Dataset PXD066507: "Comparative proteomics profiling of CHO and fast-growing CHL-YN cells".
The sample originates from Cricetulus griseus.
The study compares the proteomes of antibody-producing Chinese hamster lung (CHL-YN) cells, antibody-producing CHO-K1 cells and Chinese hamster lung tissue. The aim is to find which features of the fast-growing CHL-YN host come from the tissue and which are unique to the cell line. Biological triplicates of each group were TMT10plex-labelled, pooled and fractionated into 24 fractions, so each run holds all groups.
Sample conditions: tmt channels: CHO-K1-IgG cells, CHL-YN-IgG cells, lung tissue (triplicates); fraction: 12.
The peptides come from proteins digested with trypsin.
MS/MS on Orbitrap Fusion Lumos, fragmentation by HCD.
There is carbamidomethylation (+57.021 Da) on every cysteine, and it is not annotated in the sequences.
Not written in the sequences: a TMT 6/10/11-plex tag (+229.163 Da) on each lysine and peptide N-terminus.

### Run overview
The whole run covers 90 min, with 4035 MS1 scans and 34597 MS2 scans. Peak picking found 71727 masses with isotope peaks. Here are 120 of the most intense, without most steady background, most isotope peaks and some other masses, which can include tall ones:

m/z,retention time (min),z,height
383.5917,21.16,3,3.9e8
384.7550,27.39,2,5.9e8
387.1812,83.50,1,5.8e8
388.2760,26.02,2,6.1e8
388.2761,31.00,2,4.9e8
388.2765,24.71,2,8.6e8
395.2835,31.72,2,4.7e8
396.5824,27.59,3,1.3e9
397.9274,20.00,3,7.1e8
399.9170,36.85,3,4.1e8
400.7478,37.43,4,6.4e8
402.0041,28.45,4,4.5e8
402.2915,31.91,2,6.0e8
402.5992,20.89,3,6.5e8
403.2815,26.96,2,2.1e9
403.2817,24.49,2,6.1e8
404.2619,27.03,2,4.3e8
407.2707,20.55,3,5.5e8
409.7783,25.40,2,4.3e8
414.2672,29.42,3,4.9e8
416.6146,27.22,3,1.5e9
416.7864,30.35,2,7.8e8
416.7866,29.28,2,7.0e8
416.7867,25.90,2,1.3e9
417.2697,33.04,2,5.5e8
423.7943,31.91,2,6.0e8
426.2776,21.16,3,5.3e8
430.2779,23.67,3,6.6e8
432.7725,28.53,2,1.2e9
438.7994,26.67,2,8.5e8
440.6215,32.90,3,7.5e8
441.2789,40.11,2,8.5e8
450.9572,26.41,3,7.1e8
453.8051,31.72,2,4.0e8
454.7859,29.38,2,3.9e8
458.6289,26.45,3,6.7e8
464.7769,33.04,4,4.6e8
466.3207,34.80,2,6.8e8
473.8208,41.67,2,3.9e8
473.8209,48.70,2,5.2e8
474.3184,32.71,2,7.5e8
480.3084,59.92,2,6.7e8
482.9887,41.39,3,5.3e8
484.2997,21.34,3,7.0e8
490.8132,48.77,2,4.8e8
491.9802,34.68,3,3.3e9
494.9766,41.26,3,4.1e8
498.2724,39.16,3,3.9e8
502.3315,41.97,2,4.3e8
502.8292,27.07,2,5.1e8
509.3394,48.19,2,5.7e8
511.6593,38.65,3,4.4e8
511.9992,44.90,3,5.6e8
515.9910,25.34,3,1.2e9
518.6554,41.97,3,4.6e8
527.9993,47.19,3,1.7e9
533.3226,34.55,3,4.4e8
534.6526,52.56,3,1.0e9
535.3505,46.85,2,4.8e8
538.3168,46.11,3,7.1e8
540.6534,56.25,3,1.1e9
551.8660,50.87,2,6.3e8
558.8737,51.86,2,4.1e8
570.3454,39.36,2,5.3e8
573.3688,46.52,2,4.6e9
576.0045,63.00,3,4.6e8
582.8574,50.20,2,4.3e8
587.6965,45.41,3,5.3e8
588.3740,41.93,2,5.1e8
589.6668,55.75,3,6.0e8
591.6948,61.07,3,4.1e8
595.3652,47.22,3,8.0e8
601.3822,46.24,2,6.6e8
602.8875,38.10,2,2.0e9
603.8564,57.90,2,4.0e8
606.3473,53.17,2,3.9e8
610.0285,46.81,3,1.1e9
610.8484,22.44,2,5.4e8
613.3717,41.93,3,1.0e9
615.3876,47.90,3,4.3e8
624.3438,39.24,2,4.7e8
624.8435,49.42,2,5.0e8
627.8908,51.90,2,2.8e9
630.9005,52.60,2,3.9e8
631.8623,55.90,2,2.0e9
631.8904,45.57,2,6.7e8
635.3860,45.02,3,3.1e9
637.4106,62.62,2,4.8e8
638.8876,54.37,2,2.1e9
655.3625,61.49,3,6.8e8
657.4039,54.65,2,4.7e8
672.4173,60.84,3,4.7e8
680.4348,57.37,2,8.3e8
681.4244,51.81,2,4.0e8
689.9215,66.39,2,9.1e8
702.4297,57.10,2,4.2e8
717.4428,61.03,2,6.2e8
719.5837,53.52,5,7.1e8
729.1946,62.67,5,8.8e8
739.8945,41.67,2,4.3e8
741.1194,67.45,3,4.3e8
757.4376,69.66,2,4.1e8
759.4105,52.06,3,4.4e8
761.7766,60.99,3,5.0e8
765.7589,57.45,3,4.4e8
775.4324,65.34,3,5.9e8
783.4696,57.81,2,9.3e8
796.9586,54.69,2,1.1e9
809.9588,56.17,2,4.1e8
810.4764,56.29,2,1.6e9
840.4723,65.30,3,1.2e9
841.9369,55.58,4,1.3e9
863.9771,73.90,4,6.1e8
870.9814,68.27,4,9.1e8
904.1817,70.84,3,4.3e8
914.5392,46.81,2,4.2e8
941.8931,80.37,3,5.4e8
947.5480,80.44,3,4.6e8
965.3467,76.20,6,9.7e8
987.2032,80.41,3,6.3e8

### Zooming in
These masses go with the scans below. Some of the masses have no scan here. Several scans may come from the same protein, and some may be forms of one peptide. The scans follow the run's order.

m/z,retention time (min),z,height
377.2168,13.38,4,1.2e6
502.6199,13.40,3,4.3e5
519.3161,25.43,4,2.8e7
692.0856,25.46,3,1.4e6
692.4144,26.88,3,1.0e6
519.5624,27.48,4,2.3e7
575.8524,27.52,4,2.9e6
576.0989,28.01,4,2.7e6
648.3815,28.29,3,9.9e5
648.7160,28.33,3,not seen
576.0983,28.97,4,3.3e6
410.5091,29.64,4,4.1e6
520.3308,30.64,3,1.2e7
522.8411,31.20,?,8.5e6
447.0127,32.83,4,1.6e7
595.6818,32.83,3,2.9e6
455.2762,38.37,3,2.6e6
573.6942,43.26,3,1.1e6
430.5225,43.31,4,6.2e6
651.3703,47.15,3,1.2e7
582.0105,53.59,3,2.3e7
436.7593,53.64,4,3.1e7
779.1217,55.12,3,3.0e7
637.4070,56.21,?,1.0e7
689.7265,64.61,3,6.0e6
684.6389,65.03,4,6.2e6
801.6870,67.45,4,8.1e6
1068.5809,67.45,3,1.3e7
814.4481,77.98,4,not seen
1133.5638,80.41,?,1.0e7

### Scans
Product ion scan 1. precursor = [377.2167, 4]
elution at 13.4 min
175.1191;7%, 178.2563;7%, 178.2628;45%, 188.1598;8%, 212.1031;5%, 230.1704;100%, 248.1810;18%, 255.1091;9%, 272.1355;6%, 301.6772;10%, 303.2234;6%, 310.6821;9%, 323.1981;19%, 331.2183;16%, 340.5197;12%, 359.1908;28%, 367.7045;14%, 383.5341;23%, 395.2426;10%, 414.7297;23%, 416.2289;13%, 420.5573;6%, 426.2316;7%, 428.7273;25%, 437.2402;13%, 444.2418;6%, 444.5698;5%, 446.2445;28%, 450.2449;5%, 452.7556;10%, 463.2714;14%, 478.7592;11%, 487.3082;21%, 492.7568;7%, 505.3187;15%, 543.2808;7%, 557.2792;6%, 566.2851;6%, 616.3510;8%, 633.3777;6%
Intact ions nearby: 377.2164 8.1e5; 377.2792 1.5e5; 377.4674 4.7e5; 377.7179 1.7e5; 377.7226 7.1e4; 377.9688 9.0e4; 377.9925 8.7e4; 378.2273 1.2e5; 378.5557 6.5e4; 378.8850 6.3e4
Proposed peptide: TDRDRQEK (confidence 0.99)
Protein: NADH dehydrogenase [ubiquinone] 1 beta subcomplex subunit 4 (Ndufb4, G3HAI5)
Peak identities:
y2 +EK: 505.3187
y3 +Q: 633.3777
y4^2+ +R: 395.2426
y5^2+ +D: 452.7556
b1 +T: 331.2183
b2 +D: 446.2445
b3^2+ +R: 301.6772
b4^2+ +D: 359.1908
b5^2+ +R: 437.2402
y2-18: 487.3082
y3-17: 616.3510
y5-17^2+: 444.2418
b5-17^2+: 428.7273
b6-17^2+: 492.7568
b7-17^2+: 557.2792
a1: 303.2234
cleaved tag: 230.1704

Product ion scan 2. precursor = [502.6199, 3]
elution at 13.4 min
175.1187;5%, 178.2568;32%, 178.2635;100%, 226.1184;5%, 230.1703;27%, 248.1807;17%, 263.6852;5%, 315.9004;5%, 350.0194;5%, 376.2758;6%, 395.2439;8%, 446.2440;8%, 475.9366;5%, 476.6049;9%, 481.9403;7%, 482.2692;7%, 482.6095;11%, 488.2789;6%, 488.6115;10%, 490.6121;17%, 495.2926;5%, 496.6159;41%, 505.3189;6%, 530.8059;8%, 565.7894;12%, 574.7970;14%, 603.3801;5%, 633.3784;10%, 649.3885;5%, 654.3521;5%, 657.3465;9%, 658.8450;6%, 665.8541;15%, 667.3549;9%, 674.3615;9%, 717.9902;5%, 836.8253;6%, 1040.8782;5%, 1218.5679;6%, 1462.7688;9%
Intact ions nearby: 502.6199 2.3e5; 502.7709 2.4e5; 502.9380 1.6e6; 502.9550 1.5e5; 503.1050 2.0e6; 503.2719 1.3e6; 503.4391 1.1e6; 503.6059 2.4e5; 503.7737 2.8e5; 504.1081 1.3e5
The same neutral mass as scan 1, at another charge and at about the same time. Recurring here: scan 1's b2, y2, y3 and y4^2+.
Proposed peptide: TDRDRQEK (confidence 0.98)
Protein: NADH dehydrogenase [ubiquinone] 1 beta subcomplex subunit 4 (Ndufb4, G3HAI5)
Peak identities:
y1 +K: 376.2758
y2 +E: 505.3189
y3 +Q: 633.3784
y4^2+ +R: 395.2439
y6^2+ +RD: 530.8059
b2 +TD: 446.2440
b7^2+: 565.7894
parent-18^3+: 496.6159
cleaved tag: 230.1703

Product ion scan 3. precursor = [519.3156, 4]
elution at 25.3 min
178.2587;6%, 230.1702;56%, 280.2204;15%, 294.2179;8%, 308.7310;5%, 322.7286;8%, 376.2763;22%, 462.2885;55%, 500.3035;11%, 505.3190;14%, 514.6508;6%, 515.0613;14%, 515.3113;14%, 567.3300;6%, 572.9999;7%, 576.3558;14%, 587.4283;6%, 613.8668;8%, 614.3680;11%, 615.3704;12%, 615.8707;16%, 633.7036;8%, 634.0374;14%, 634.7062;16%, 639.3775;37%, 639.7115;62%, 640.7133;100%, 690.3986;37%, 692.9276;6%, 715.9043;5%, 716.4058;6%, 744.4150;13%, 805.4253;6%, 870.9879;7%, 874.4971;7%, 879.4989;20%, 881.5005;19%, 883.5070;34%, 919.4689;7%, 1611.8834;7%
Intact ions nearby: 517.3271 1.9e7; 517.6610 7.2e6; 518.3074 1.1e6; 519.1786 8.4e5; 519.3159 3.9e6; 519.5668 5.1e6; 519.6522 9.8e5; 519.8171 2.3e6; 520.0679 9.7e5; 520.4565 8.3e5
Proposed peptide: KGPGKNDNAEK (confidence 0.99)
Protein: Ran-specific GTPase-activating protein (H671_4g12087, A0A061I7C8)
Peak identities:
y1 +K: 376.2763
y2 +E: 505.3190
y3 +A: 576.3558
y4 +N: 690.3986
y5 +D: 805.4253
y6 +N: 919.4689
y9^2+ +PGK: 715.9043
y10^2+ +G: 744.4150
b1 +K: 587.4283
b1^2+: 294.2179
b2^2+ +G: 322.7286
b7^2+: 692.9276
b7^3+: 462.2885
b8^3+ +N: 500.3035
parent-17^4+: 515.0613
cleaved tag: 230.1702
parent-17^4+ 13C: 515.3113
y9^2+ 13C: 716.4058

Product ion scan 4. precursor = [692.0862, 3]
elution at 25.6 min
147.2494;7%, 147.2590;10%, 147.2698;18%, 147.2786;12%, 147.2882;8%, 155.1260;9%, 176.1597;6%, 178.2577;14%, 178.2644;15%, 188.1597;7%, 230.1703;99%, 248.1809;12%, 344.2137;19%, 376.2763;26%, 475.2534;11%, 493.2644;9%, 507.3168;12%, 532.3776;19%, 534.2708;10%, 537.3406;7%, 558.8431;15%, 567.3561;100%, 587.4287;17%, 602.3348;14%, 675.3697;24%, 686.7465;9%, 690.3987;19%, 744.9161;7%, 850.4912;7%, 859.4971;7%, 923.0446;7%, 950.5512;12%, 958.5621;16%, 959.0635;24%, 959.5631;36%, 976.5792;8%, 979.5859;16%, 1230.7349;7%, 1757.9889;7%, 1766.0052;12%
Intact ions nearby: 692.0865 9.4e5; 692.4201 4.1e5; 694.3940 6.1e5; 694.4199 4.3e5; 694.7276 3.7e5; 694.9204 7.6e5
The same neutral mass as scan 3, in a different charge state and at about the same time. The peaks in common include that scan's b1, y1 and y4.
Proposed peptide: KGPGKNDNAEK (confidence 0.90)
Protein: Ran-specific GTPase-activating protein (H671_4g12087, A0A061I7C8)
Peak identities:
y1 +K: 376.2763
y4 +NAE: 690.3987
b1 +K: 587.4287
cleaved tag: 230.1703

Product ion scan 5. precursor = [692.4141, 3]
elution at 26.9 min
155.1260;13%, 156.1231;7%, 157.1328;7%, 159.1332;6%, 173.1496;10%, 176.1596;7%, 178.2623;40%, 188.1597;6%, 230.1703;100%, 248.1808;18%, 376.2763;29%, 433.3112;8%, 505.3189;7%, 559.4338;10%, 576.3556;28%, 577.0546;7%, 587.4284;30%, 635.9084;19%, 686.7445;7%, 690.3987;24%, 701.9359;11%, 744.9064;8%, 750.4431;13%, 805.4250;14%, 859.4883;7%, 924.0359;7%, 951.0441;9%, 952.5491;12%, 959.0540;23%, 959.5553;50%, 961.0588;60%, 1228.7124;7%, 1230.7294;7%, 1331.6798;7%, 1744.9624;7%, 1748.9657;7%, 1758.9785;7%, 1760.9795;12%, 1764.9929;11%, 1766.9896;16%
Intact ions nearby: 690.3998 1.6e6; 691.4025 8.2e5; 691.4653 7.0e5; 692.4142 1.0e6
Against scan 4, this peptide measures about 0.98 Da heavier. Recurring here: scan 4's b1, y1 and y4.
Proposed peptide: KGPGKN(+0.98)DNAEK (confidence 0.98)
Protein: Ran-specific GTPase-activating protein (H671_4g12087, A0A061I7C8)
Peak identities:
y1 +K: 376.2763
y2 +E: 505.3189
y3 +A: 576.3556
y4 +N: 690.3987
y5 +D: 805.4250
y10^2+: 744.9064
b1 +K: 587.4284
b6^2+: 635.9084
b8^2+ +DN: 750.4431
a1: 559.4338
parent-17^3+: 686.7445
cleaved tag: 230.1703

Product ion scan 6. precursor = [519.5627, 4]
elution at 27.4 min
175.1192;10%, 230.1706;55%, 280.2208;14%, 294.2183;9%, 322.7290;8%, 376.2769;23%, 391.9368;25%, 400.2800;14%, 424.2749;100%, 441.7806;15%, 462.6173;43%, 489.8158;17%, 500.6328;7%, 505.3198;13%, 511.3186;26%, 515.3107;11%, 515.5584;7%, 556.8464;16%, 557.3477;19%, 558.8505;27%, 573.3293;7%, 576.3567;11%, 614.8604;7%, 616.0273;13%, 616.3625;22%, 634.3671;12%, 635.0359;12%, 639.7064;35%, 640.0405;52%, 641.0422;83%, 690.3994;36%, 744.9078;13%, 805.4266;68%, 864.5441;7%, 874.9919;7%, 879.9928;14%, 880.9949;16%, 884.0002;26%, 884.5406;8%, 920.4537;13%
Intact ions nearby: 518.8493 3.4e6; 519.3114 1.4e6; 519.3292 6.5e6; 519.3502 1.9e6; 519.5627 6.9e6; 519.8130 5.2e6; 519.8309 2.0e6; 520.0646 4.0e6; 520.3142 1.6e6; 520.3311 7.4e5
Same neutral mass as scan 5, in a different charge state and at about the same time. The peaks in common include that scan's y1, y2, y3, y4, y5 and y10^2+.
Proposed peptide: KGPGKN(+0.98)DNAEK (confidence 0.98)
Protein: Ran-specific GTPase-activating protein (H671_4g12087, A0A061I7C8)
Peak identities:
y1 +K: 376.2769
y2 +E: 505.3198
y3 +A: 576.3567
y4 +N: 690.3994
y5 +D: 805.4266
y6 +N(+0.98): 920.4537
y10^2+: 744.9078
b1^2+ +K: 294.2183
b2^2+ +G: 322.7290
b6^3+: 424.2749
b7^3+ +D: 462.6173
b8^3+ +N: 500.6328
parent-17^4+: 515.3107
cleaved tag: 230.1706
parent-17^4+ 13C: 515.5584

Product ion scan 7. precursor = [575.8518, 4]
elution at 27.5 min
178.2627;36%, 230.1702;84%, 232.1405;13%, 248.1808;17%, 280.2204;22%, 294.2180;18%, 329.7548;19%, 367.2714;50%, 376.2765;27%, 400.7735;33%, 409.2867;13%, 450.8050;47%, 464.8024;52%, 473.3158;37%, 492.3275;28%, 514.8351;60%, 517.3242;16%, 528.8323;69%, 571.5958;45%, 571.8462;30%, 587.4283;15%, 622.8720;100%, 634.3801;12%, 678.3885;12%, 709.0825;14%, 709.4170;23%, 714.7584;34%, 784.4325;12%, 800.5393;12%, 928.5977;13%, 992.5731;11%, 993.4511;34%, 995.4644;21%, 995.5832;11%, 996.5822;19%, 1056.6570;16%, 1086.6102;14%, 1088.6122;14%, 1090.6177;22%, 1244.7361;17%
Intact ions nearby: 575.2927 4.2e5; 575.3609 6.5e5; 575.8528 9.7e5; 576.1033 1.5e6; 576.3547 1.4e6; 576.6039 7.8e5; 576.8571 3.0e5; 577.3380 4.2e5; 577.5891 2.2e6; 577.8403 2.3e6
Proposed peptide: KVNQQPNANDKK (confidence 0.99)
Protein: Rho-associated protein kinase 1 (H671_2g6399, A0A061IHR2)
Peak identities:
y1 +K: 376.2765
y2^2+ +K: 367.2714
y5^2+ +AND: 517.3242
y7 +PN: 1244.7361
y7^2+: 622.8720
b1 +K: 587.4283
b1^2+: 294.2180
b3 +VN: 800.5393
b3^2+: 400.7735
b4 +Q: 928.5977
b4^2+: 464.8024
b5 +Q: 1056.6570
b5^2+: 528.8323
b7^2+ +PN: 634.3801
b10^2+ +AND: 784.4325
y8-17^2+: 678.3885
parent-17^4+: 571.5958
cleaved tag: 230.1702
parent-17^4+ 13C: 571.8462

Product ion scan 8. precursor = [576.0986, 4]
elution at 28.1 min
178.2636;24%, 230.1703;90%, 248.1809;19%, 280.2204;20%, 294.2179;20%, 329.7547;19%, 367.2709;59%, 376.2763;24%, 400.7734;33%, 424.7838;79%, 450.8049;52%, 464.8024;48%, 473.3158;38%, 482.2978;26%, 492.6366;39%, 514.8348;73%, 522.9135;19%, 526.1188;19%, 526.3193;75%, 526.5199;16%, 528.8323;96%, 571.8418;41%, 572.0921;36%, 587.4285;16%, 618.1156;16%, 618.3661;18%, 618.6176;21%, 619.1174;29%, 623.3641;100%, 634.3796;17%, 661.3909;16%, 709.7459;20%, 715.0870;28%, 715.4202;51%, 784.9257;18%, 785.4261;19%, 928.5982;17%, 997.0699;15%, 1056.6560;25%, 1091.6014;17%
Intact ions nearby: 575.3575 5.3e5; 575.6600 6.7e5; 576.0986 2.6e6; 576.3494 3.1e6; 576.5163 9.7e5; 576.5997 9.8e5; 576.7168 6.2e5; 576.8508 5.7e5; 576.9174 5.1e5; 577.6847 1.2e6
Relative to scan 7, the neutral mass is about 0.99 Da heavier. The peaks in common include scan 7's b3^2+, b4, b4^2+, b5, b5^2+, b7^2+, y1 and y2^2+. Shifted by that mass, divided by the ion's charge: that scan's b10^2+ to 784.9257, y7^2+ to 623.3641.
Proposed peptide: KVNQQPNAN(+0.98)DKK (confidence 0.98)
Protein: Rho-associated protein kinase 1 (H671_2g6399, A0A061IHR2)
Peak identities:
y1 +K: 376.2763
y2^2+ +K: 367.2709
y3^2+ +D: 424.7838
y4^2+ +N(+0.98): 482.2978
y7^2+ +PNA: 623.3641
b1 +K: 587.4285
b1^2+: 294.2179
b3^2+ +VN: 400.7734
b4 +Q: 928.5982
b4^2+: 464.8024
b5 +Q: 1056.6560
b5^2+: 528.8323
b7^2+ +PN: 634.3796
b10^2+ +AN(+0.98)D: 784.9257
b8-17^2+: 661.3909
parent-17^4+: 571.8418
cleaved tag: 230.1703
parent-17^4+ 13C: 572.0921
b10^2+ 13C: 785.4261

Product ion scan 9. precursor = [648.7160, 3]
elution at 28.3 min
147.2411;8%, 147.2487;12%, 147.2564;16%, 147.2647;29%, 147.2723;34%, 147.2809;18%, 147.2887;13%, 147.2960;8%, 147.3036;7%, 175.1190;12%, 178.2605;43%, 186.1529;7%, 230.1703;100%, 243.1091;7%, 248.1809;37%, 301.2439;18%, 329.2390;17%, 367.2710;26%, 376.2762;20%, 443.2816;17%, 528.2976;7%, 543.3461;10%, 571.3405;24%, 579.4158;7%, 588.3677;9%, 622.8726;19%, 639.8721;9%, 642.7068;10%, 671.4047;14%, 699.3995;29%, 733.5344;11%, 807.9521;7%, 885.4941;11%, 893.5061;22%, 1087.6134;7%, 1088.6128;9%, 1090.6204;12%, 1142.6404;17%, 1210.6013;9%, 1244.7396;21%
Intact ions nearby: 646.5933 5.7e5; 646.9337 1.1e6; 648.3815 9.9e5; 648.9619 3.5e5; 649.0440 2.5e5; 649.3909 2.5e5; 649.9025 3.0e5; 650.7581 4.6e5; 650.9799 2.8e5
Proposed peptide: VNQQPNANDKK isolated at M+1 (confidence 0.99)
Protein: Rho-associated protein kinase 1 (H671_2g6399, A0A061IHR2)
Peak identities:
y1 +K: 376.2762
y2 +K: 733.5344
y2^2+: 367.2710
y7: 1244.7396
y7^2+: 622.8726
y10^2+ +NQQ: 807.9521
b1 +V: 329.2390
b2 +N: 443.2816
b3 +Q: 571.3405
b4 +Q: 699.3995
b9: 1210.6013
a1: 301.2439
a3: 543.3461
a4: 671.4047
parent-17^3+: 642.7068
cleaved tag: 230.1703

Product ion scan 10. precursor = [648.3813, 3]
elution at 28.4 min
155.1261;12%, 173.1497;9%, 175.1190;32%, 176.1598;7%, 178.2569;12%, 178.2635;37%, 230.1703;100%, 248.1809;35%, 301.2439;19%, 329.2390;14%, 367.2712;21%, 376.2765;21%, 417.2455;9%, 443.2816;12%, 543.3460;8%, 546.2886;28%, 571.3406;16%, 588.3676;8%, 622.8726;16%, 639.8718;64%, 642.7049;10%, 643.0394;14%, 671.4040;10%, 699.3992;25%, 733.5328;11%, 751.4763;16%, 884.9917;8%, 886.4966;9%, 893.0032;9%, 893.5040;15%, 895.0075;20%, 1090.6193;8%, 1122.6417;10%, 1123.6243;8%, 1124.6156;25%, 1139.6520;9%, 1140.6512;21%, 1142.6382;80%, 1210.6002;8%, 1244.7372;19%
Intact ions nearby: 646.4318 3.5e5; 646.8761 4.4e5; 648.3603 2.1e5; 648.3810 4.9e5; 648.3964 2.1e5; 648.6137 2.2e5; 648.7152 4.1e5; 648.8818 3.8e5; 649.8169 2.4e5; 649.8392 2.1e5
Against scan 7, this peptide measures about 357.26 Da lighter. The peaks in common include scan 7's y1, y2^2+, y7 and y7^2+. Shifted by that mass: that scan's b3 to 443.2816 (b2 here), b4 to 571.3406 (b3 here), b5 to 699.3992 (b4 here).
Proposed peptide: VNQQPNANDKK (confidence 0.99)
Protein: Rho-associated protein kinase 1 (H671_2g6399, A0A061IHR2)
Peak identities:
y1 +K: 376.2765
y2 +K: 733.5328
y2^2+: 367.2712
y7: 1244.7372
y7^2+: 622.8726
b1 +V: 329.2390
b2 +N: 443.2816
b3 +Q: 571.3406
b4 +Q: 699.3992
b9: 1210.6002
a1: 301.2439
a3: 543.3460
a4: 671.4040
parent-17^3+: 642.7049
cleaved tag: 230.1703
parent-17^3+ 13C: 643.0394

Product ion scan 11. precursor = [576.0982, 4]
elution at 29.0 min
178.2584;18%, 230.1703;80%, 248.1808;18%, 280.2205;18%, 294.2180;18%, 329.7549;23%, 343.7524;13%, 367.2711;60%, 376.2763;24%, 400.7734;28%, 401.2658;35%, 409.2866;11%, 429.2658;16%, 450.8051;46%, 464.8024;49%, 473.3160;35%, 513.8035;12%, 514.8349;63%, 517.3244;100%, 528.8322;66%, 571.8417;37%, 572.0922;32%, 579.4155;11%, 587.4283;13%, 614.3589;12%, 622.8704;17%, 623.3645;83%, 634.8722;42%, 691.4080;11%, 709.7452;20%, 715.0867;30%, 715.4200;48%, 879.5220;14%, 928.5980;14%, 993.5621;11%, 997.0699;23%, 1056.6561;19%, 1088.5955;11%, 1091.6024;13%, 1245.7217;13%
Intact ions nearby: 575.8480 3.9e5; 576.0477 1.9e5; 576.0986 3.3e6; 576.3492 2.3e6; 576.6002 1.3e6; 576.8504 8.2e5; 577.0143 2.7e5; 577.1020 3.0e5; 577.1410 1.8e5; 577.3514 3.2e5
The same precursor as scan 8. A modification may sit on another residue here, which would move the fragments between the two sites. Recurring here: scan 8's b3^2+, b4, b4^2+, b5, b5^2+, y1, y2^2+ and y7^2+.
Proposed peptide: KVNQQPN(+0.98)ANDKK (confidence 0.99)
Protein: Rho-associated protein kinase 1 (H671_2g6399, A0A061IHR2)
Peak identities:
y1 +K: 376.2763
y2^2+ +K: 367.2711
y5^2+ +AND: 517.3244
y7 +PN(+0.98): 1245.7217
y7^2+: 623.3645
b1 +K: 587.4283
b1^2+: 294.2180
b2^2+ +V: 343.7524
b3^2+ +N: 400.7734
b4 +Q: 928.5980
b4^2+: 464.8024
b5 +Q: 1056.6561
b5^2+: 528.8322
b7^2+ +PN(+0.98): 634.8722
y7-18^2+: 614.3589
parent-17^4+: 571.8417
cleaved tag: 230.1703
parent-17^4+ 13C: 572.0922

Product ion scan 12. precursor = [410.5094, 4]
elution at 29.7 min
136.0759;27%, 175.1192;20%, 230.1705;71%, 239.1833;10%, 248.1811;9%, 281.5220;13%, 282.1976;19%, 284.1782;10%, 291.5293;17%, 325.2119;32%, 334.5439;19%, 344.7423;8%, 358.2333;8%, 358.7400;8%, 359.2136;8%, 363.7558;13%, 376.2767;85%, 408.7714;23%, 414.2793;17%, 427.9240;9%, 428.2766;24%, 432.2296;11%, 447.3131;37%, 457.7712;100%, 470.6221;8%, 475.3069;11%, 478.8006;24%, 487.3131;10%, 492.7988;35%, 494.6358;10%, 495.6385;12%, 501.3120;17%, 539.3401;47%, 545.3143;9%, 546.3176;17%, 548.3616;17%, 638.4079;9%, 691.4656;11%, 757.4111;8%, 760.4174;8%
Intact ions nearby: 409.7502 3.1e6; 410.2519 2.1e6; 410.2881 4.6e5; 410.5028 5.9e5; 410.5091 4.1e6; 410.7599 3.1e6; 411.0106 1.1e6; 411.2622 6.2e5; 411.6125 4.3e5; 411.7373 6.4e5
Proposed peptide: RKEEVYK (confidence 0.95)
Protein: Coiled-coil domain-containing protein 22 (Ccdc22, A0A061HUX4)
Peak identities:
y1 +K: 376.2767
y2 +Y: 539.3401
y3 +V: 638.4079
b3^3+ +RKE: 291.5293
b4^2+ +E: 501.3120
b4^3+: 334.5439
b2-17^2+: 363.7558
b3-17^2+: 428.2766
b4-17^2+: 492.7988
imm Y: 136.0759
cleaved tag: 230.1705

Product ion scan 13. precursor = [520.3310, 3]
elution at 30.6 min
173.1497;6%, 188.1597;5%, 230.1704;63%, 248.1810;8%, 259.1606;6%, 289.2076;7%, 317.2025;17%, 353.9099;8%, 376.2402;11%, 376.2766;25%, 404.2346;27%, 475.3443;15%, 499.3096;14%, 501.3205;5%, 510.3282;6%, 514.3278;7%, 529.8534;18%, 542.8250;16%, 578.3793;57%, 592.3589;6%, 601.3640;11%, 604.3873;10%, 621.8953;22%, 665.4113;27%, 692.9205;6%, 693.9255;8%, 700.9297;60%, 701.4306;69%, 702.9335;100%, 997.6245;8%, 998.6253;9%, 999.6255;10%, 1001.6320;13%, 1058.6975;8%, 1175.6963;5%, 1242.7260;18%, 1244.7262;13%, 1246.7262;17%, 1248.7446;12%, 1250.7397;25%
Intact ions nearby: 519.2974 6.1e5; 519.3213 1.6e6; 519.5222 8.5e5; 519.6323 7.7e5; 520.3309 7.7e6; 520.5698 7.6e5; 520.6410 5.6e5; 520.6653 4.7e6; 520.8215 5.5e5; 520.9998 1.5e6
Proposed peptide: SSPPKEVK (confidence 0.99)
Protein: Rho-associated protein kinase 1 (H671_2g6399, A0A061IHR2)
Peak identities:
y1 +K: 376.2766
y2 +V: 475.3443
y3 +E: 604.3873
y5 +PK: 1058.6975
y5^2+: 529.8534
y6^2+ +P: 578.3793
y7^2+ +S: 621.8953
b1 +S: 317.2025
b2 +S: 404.2346
b6^2+: 542.8250
b7^2+ +V: 592.3589
a1: 289.2076
a2: 376.2402
parent-18^3+: 514.3278
cleaved tag: 230.1704

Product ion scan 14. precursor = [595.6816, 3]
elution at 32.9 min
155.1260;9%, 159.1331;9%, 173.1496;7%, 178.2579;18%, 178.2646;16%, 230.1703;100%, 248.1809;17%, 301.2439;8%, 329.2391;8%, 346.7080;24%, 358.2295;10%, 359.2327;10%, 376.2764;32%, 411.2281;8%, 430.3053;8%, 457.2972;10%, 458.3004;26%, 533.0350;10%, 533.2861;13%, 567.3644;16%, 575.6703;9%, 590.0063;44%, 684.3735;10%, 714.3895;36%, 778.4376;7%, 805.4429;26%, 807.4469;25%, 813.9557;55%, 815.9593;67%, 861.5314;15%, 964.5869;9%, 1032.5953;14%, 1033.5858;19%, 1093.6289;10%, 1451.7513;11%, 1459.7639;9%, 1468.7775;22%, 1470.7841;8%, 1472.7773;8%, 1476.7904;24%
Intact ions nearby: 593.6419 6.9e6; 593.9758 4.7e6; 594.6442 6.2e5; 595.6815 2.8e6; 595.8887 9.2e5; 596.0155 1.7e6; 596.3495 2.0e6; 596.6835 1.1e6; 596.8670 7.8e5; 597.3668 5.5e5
Proposed peptide: TKFEECRK (confidence 0.90)
Protein: Ran-specific GTPase-activating protein (H671_4g12087, A0A061I7C8)
Peak identities:
y1 +K: 376.2764
y3^2+ +CR: 346.7080
y4^2+ +E: 411.2281
b4: 964.5869
b5 +E: 1093.6289
parent-17^3+: 590.0063
cleaved tag: 230.1703

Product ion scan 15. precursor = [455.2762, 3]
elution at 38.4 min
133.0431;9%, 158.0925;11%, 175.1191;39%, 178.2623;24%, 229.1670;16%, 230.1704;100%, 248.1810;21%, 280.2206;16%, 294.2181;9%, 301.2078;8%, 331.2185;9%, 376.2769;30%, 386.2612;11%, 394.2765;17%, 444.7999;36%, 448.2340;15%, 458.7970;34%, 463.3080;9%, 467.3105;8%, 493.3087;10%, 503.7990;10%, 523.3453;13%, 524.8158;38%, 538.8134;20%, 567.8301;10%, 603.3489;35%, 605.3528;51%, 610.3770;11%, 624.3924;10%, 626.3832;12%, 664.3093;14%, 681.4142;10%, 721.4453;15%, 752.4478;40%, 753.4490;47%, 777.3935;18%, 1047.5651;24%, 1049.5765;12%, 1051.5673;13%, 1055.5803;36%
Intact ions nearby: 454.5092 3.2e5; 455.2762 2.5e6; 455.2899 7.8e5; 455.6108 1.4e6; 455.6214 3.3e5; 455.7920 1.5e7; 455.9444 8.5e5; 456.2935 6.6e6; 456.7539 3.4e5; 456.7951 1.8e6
Proposed peptide: KLSECLR (confidence 0.99)
Protein: Apoptosis regulator BAX (H671_6g15970, A0A061HYX3)
Peak identities:
y1 +R: 175.1191
y3 +CL: 448.2340
y5 +SE: 664.3093
y6 +L: 777.3935
b1^2+ +K: 294.2181
b3^2+ +LS: 394.2765
b4^2+ +E: 458.7970
b5^2+ +C: 538.8134
y1-17: 158.0925
imm C(cam): 133.0431
cleaved tag: 230.1704

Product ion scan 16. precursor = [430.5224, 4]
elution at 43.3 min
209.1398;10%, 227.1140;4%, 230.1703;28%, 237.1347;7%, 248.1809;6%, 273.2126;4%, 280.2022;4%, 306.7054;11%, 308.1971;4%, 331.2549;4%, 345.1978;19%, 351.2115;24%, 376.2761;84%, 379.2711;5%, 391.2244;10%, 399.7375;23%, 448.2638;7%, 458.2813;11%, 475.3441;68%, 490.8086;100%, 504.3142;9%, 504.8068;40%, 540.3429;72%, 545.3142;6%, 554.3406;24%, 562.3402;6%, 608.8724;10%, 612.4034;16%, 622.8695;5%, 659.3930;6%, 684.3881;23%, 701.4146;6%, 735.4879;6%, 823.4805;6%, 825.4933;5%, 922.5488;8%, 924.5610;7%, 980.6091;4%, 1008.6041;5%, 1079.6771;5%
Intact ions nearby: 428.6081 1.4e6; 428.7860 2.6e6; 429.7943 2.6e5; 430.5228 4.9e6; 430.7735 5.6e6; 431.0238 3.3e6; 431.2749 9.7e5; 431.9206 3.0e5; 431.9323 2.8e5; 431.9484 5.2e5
Proposed peptide: DISRPPLVHVK (confidence 0.99)
Protein: Sulfotransferase (H671_3g10659, A0A061I6K0)
Peak identities:
y1 +K: 376.2761
y2 +V: 475.3441
y3 +H: 612.4034
y3^2+: 306.7054
b1 +D: 345.1978
b2 +I: 458.2813
b3 +S: 545.3142
b4 +R: 701.4146
b4^2+: 351.2115
b5^2+ +P: 399.7375
b6^2+ +P: 448.2638
b7 +L: 1008.6041
b7^2+: 504.8068
b8^2+ +V: 554.3406
b9^2+ +H: 622.8695
b4-17: 684.3881
b5-17^2+: 391.2244
a7: 980.6091
internal-VH-28: 209.1398
internal-VH: 237.1347
internal-PPL: 308.1971
cleaved tag: 230.1703

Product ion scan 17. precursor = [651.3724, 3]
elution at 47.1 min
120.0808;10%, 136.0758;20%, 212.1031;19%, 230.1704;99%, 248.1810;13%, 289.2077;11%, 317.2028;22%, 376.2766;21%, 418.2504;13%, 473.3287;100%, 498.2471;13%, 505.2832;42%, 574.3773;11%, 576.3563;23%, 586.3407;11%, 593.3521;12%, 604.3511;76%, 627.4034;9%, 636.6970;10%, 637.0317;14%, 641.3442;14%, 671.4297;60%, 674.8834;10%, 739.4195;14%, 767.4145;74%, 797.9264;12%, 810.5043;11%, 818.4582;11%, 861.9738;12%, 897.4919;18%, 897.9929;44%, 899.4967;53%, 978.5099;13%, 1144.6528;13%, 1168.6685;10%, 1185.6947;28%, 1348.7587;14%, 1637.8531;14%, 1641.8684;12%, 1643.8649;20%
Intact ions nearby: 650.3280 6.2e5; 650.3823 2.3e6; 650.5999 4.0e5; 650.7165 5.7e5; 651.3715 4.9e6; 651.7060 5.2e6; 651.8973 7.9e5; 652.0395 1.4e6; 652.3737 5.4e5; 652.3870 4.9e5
Proposed peptide: STSVYPNFRPTPK (confidence 0.99)
Protein: NADH dehydrogenase [ubiquinone] 1 beta subcomplex subunit 4 (Ndufb4, G3HAI5)
Peak identities:
y1 +K: 376.2766
y2 +P: 473.3287
y3 +T: 574.3773
y4 +P: 671.4297
y8: 1185.6947
y8^2+: 593.3521
y9 +Y: 1348.7587
y9^2+: 674.8834
y12^2+ +TSV: 818.4582
b1 +S: 317.2028
b2 +T: 418.2504
b3 +S: 505.2832
b4 +V: 604.3511
b5 +Y: 767.4145
b7 +PN: 978.5099
b9^2+ +FR: 641.3442
y5-17: 810.5043
y8-17: 1168.6685
b4-18: 586.3407
a1: 289.2077
a4: 576.3563
a5: 739.4195
internal-PN: 212.1031
imm F: 120.0808
imm Y: 136.0758
cleaved tag: 230.1704

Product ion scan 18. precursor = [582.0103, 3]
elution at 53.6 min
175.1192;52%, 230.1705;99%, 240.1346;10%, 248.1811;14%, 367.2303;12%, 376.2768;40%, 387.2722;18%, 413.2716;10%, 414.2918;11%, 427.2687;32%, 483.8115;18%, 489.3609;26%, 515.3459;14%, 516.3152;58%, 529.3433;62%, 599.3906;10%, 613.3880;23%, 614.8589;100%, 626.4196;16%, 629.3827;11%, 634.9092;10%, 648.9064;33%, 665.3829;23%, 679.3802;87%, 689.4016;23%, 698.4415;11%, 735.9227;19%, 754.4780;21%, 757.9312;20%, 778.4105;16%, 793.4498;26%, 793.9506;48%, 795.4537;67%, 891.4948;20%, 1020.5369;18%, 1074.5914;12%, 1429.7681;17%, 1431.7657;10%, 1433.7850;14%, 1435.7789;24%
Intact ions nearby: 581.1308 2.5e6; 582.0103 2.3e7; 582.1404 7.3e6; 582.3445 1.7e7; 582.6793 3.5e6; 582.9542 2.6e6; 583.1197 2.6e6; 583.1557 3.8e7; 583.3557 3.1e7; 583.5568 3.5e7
Proposed peptide: HKELFDELVR (confidence 0.99)
Protein: Adenosine kinase (ADK, P55262)
Peak identities:
y1 +R: 175.1192
y3 +LV: 387.2722
y4 +E: 516.3152
y6 +FD: 778.4105
y7 +L: 891.4948
y8 +E: 1020.5369
y9^2+ +K: 689.4016
b1 +H: 367.2303
b3^2+ +KE: 427.2687
b4^2+ +L: 483.8115
b6^2+ +FD: 614.8589
b7^2+ +E: 679.3802
b8^2+ +L: 735.9227
cleaved tag: 230.1705

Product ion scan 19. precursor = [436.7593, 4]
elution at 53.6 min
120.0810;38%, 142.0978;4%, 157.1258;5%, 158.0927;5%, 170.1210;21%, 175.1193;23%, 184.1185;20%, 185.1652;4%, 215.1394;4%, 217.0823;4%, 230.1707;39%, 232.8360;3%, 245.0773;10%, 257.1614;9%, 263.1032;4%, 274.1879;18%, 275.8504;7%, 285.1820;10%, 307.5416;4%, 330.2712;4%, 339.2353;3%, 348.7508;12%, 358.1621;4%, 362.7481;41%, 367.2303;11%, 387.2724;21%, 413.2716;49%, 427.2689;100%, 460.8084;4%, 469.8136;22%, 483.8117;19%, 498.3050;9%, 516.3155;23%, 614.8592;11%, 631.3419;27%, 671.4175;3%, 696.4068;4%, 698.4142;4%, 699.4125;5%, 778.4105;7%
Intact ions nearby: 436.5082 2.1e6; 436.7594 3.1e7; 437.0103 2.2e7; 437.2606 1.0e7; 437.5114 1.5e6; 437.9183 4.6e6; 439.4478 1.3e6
The same neutral mass as scan 18, at another charge and at about the same time. The peaks in common include that scan's b1, b3^2+, b4^2+, b6^2+, y1, y3, y4 and y6.
Proposed peptide: HKELFDELVR (confidence 0.99)
Protein: Adenosine kinase (ADK, P55262)
Peak identities:
y1 +R: 175.1193
y2 +V: 274.1879
y3 +L: 387.2724
y4 +E: 516.3155
y5 +D: 631.3419
y6 +F: 778.4105
b1 +H: 367.2303
b1^2+: 184.1185
b2^2+ +K: 362.7481
b3^2+ +E: 427.2689
b3^3+: 285.1820
b4^2+ +L: 483.8117
b6^2+ +FD: 614.8592
y1-17: 158.0927
y2-17: 257.1614
y4-18: 498.3050
a1: 339.2353
internal-DE-28: 217.0823
internal-DE: 245.0773
internal-FD: 263.1032
internal-DEL: 358.1621
imm F: 120.0810
cleaved tag: 230.1707

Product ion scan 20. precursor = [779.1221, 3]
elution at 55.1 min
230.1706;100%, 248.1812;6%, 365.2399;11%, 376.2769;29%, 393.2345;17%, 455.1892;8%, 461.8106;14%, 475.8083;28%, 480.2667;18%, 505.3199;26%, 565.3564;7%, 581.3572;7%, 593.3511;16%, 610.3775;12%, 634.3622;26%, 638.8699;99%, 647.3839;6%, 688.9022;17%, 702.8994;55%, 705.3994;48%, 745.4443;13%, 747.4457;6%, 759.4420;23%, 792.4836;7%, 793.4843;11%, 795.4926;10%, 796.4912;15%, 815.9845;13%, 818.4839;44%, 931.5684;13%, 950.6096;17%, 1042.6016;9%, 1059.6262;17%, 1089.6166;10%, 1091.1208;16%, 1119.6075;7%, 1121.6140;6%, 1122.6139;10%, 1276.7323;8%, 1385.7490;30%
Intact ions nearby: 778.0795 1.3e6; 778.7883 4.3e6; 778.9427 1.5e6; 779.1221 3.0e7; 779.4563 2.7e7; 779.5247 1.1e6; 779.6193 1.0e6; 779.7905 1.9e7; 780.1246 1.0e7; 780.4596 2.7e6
Proposed peptide: YSLKPNDQILAEEK (confidence 0.99)
Protein: Adenosine kinase (ADK, P55262)
Peak identities:
y1 +K: 376.2769
y2 +E: 505.3199
y3 +E: 634.3622
y4 +A: 705.3994
y5 +L: 818.4839
y6 +I: 931.5684
y7 +Q: 1059.6262
y10 +PND: 1385.7490
b1 +Y: 393.2345
b2 +S: 480.2667
b3 +L: 593.3511
b4 +K: 950.6096
b4^2+: 475.8083
b6^2+ +PN: 581.3572
b7 +D: 1276.7323
b7^2+: 638.8699
b8^2+ +Q: 702.8994
b9^2+ +I: 759.4420
b10^2+ +L: 815.9845
y7-17: 1042.6016
a1: 365.2399
a3: 565.3564
internal-PNDQ: 455.1892
cleaved tag: 230.1706

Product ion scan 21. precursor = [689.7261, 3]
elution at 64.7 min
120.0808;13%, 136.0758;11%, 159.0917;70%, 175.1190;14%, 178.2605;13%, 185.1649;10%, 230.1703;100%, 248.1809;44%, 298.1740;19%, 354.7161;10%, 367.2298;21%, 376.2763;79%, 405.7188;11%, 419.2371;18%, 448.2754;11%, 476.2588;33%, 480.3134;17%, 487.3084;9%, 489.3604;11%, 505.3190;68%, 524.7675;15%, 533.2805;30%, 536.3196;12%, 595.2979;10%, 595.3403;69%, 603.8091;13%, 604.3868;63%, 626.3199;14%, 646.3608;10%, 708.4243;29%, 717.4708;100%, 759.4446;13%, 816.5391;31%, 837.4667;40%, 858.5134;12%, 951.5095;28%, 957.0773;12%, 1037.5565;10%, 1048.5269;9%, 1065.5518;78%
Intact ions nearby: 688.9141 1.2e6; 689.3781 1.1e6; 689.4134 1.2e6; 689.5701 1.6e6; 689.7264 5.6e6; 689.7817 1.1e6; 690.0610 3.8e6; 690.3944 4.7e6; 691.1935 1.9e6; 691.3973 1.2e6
Proposed peptide: HLDLENNWVLVEK (confidence 0.99)
Protein: Adenosine kinase (ADK, P55262)
Peak identities:
y1 +K: 376.2763
y2 +E: 505.3190
y3 +V: 604.3868
y4 +L: 717.4708
y5 +V: 816.5391
b1 +H: 367.2298
b2 +L: 480.3134
b3 +D: 595.3403
b3^2+: 298.1740
b4 +L: 708.4243
b4^2+: 354.7161
b5 +E: 837.4667
b5^2+: 419.2371
b6 +N: 951.5095
b6^2+: 476.2588
b7 +N: 1065.5518
b7^2+: 533.2805
b8^2+ +W: 626.3199
y2-18: 487.3084
b7-17: 1048.5269
b7-17^2+: 524.7675
a7: 1037.5565
imm W: 159.0917
cleaved tag: 230.1703

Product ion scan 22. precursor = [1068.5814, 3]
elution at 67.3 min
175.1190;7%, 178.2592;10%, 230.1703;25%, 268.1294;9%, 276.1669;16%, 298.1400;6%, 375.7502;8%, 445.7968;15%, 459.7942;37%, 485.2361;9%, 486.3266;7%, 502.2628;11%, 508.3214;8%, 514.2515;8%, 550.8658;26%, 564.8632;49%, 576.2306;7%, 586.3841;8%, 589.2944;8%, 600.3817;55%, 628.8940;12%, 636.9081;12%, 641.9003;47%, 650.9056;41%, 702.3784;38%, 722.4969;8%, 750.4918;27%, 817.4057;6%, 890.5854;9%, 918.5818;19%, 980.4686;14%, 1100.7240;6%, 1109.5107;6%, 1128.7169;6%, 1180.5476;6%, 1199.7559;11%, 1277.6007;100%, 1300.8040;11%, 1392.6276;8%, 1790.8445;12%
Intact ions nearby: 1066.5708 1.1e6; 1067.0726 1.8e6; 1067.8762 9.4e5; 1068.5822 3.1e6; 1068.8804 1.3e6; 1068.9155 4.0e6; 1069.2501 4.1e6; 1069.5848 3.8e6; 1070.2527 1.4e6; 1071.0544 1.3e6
Proposed peptide: YKPAPLATLPSTLDPAEYDLSPETR (confidence 0.99)
Protein: NADH dehydrogenase [ubiquinone] 1 beta subcomplex subunit 4 (Ndufb4, G3HAI5)
Peak identities:
y1 +R: 175.1190
y2 +T: 276.1669
y4 +PE: 502.2628
y5 +S: 589.2944
y6 +L: 702.3784
y7 +D: 817.4057
y8 +Y: 980.4686
y9 +E: 1109.5107
y10 +A: 1180.5476
y11 +P: 1277.6007
y12 +D: 1392.6276
y16: 1790.8445
b2 +YK: 750.4918
b2^2+: 375.7502
b4 +PA: 918.5818
b4^2+: 459.7942
b5^2+ +P: 508.3214
b6 +L: 1128.7169
b6^2+: 564.8632
b7 +A: 1199.7559
b7^2+: 600.3817
b8 +T: 1300.8040
b8^2+: 650.9056
y4-17: 485.2361
b8-18^2+: 641.9003
a2: 722.4969
a4: 890.5854
a6: 1100.7240
internal-PAE: 298.1400
internal-PSTLD: 514.2515
internal-PAEYD: 576.2306
cleaved tag: 230.1703

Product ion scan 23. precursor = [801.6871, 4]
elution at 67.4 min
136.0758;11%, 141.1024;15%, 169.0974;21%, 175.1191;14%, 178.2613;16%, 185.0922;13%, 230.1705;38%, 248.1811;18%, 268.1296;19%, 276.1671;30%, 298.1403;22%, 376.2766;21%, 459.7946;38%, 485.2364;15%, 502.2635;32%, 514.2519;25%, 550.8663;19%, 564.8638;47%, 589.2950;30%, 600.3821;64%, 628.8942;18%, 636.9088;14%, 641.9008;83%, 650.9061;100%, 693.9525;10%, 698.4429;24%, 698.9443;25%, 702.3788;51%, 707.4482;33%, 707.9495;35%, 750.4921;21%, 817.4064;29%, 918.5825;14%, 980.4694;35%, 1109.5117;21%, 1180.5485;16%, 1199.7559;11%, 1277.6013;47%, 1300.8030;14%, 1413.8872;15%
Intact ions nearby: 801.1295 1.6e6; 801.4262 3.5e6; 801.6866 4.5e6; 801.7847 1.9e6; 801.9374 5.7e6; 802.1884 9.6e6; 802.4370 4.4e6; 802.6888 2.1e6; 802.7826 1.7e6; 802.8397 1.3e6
The same neutral mass as scan 22, in a different charge state and at about the same time. Shared peaks include scan 22's y4, y5, y6, y7, y8, y9, y10 and y11.
Proposed peptide: YKPAPLATLPSTLDPAEYDLSPETR (confidence 0.99)
Protein: NADH dehydrogenase [ubiquinone] 1 beta subcomplex subunit 4 (Ndufb4, G3HAI5)
Peak identities:
y1 +R: 175.1191
y2 +T: 276.1671
y4 +PE: 502.2635
y5 +S: 589.2950
y6 +L: 702.3788
y7 +D: 817.4064
y8 +Y: 980.4694
y9 +E: 1109.5117
y10 +A: 1180.5485
y11 +P: 1277.6013
b2 +YK: 750.4921
b4 +PA: 918.5825
b4^2+: 459.7946
b6^2+ +PL: 564.8638
b7 +A: 1199.7559
b7^2+: 600.3821
b8 +T: 1300.8030
b8^2+: 650.9061
b9 +L: 1413.8872
b9^2+: 707.4482
y4-17: 485.2364
b8-18^2+: 641.9008
b9-18^2+: 698.4429
internal-PA-28: 141.1024
internal-PA: 169.0974
internal-PS: 185.0922
internal-PAE: 298.1403
internal-PSTLD: 514.2519
imm Y: 136.0758
cleaved tag: 230.1705
b9-18^2+ 13C: 698.9443
b9^2+ 13C: 707.9495

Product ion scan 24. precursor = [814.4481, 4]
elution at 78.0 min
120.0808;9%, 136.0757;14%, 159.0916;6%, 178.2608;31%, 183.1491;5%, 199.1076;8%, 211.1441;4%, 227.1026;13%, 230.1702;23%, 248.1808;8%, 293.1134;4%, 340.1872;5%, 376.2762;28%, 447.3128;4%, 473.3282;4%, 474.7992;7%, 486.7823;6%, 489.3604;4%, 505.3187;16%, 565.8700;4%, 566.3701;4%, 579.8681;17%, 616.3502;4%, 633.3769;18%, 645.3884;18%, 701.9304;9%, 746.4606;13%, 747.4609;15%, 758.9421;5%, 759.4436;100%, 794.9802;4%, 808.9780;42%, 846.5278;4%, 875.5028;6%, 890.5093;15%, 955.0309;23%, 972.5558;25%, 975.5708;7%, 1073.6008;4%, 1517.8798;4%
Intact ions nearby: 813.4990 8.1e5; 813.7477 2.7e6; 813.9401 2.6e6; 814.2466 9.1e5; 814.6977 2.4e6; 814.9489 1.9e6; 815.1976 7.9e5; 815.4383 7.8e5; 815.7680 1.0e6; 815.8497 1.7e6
Proposed peptide: DVKFPLMLDVYELCTPELQEK (confidence 0.99)
Protein: Rho-associated protein kinase 1 (H671_2g6399, A0A061IHR2)
Peak identities:
y1 +K: 376.2762
y2 +E: 505.3187
y3 +Q: 633.3769
y4 +L: 746.4606
y5 +E: 875.5028
y6 +P: 972.5558
y6^2+: 486.7823
y7 +T: 1073.6008
b4^2+: 474.7992
b6^2+ +PL: 579.8681
b7^2+ +M: 645.3884
b8^2+ +L: 701.9304
b9 +D: 1517.8798
b9^2+: 759.4436
b10^2+ +V: 808.9780
b11^2+ +Y: 890.5093
b12^2+ +E: 955.0309
y3-17: 616.3502
internal-PL-28: 183.1491
internal-TP: 199.1076
internal-PL: 211.1441
internal-PE: 227.1026
internal-YE: 293.1134
internal-PEL: 340.1872
imm F: 120.0808
imm Y: 136.0757
cleaved tag: 230.1702

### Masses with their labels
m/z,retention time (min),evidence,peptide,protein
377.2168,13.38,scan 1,TDRDRQEK,Ndufb4
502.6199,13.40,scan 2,TDRDRQEK,Ndufb4
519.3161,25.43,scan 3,KGPGKNDNAEK,Ran-specific GTPase-activating protein (A0A061I7C8)
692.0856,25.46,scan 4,KGPGKNDNAEK,Ran-specific GTPase-activating protein (A0A061I7C8)
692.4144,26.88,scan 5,KGPGKN(+0.98)DNAEK,Ran-specific GTPase-activating protein (A0A061I7C8)
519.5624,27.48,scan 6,KGPGKN(+0.98)DNAEK,Ran-specific GTPase-activating protein (A0A061I7C8)
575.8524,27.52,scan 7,KVNQQPNANDKK,Rho-associated protein kinase 1 (A0A061IHR2)
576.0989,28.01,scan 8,KVNQQPNAN(+0.98)DKK,Rho-associated protein kinase 1 (A0A061IHR2)
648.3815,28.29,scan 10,VNQQPNANDKK,Rho-associated protein kinase 1 (A0A061IHR2)
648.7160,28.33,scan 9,VNQQPNANDKK isolated at M+1,Rho-associated protein kinase 1 (A0A061IHR2)
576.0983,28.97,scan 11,KVNQQPN(+0.98)ANDKK,Rho-associated protein kinase 1 (A0A061IHR2)
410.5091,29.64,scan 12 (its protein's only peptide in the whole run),RKEEVYK,Ccdc22 (rests on one peptide)
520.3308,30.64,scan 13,SSPPKEVK,Rho-associated protein kinase 1 (A0A061IHR2)
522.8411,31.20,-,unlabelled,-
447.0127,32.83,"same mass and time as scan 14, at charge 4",TKFEECRK,Ran-specific GTPase-activating protein (A0A061I7C8)
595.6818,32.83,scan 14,TKFEECRK,Ran-specific GTPase-activating protein (A0A061I7C8)
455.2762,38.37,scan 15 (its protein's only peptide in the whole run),KLSECLR,Apoptosis regulator BAX (A0A061HYX3) (rests on one peptide)
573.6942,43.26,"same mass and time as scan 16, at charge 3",DISRPPLVHVK,Sulfotransferase (A0A061I6K0)
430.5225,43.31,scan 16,DISRPPLVHVK,Sulfotransferase (A0A061I6K0)
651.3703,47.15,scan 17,STSVYPNFRPTPK,Ndufb4
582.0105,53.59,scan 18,HKELFDELVR,ADK
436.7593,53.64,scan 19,HKELFDELVR,ADK
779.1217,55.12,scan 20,YSLKPNDQILAEEK,ADK
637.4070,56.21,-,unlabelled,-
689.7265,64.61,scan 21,HLDLENNWVLVEK,ADK
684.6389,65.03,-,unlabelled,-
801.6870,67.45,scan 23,YKPAPLATLPSTLDPAEYDLSPETR,Ndufb4
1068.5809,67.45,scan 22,YKPAPLATLPSTLDPAEYDLSPETR,Ndufb4
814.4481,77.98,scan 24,DVKFPLMLDVYELCTPELQEK,Rho-associated protein kinase 1 (A0A061IHR2)
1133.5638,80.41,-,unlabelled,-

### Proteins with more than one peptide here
- Scans 1, 2, 17, 22 and 23: 3 peptides of NADH dehydrogenase [ubiquinone] 1 beta subcomplex subunit 4 (Ndufb4, G3HAI5). These scans cover residues 6-30, 73-85 and 107-114 of its 129 residues.
- Scans 3, 4, 5, 6 and 14: 2 peptides of Ran-specific GTPase-activating protein (H671_4g12087, A0A061I7C8). These scans cover residues 171-178 and 186-196 of its 221 residues.
- Scans 7, 8, 9, 10, 11, 13 and 24: 4 peptides of Rho-associated protein kinase 1 (H671_2g6399, A0A061IHR2). These scans cover residues 1750-1770 and 1785-1804 of its 1898 residues.
- Scans 18, 19, 20 and 21: 3 peptides of Adenosine kinase (ADK, P55262). These scans cover residues 47-70 and 165-177 of its 361 residues.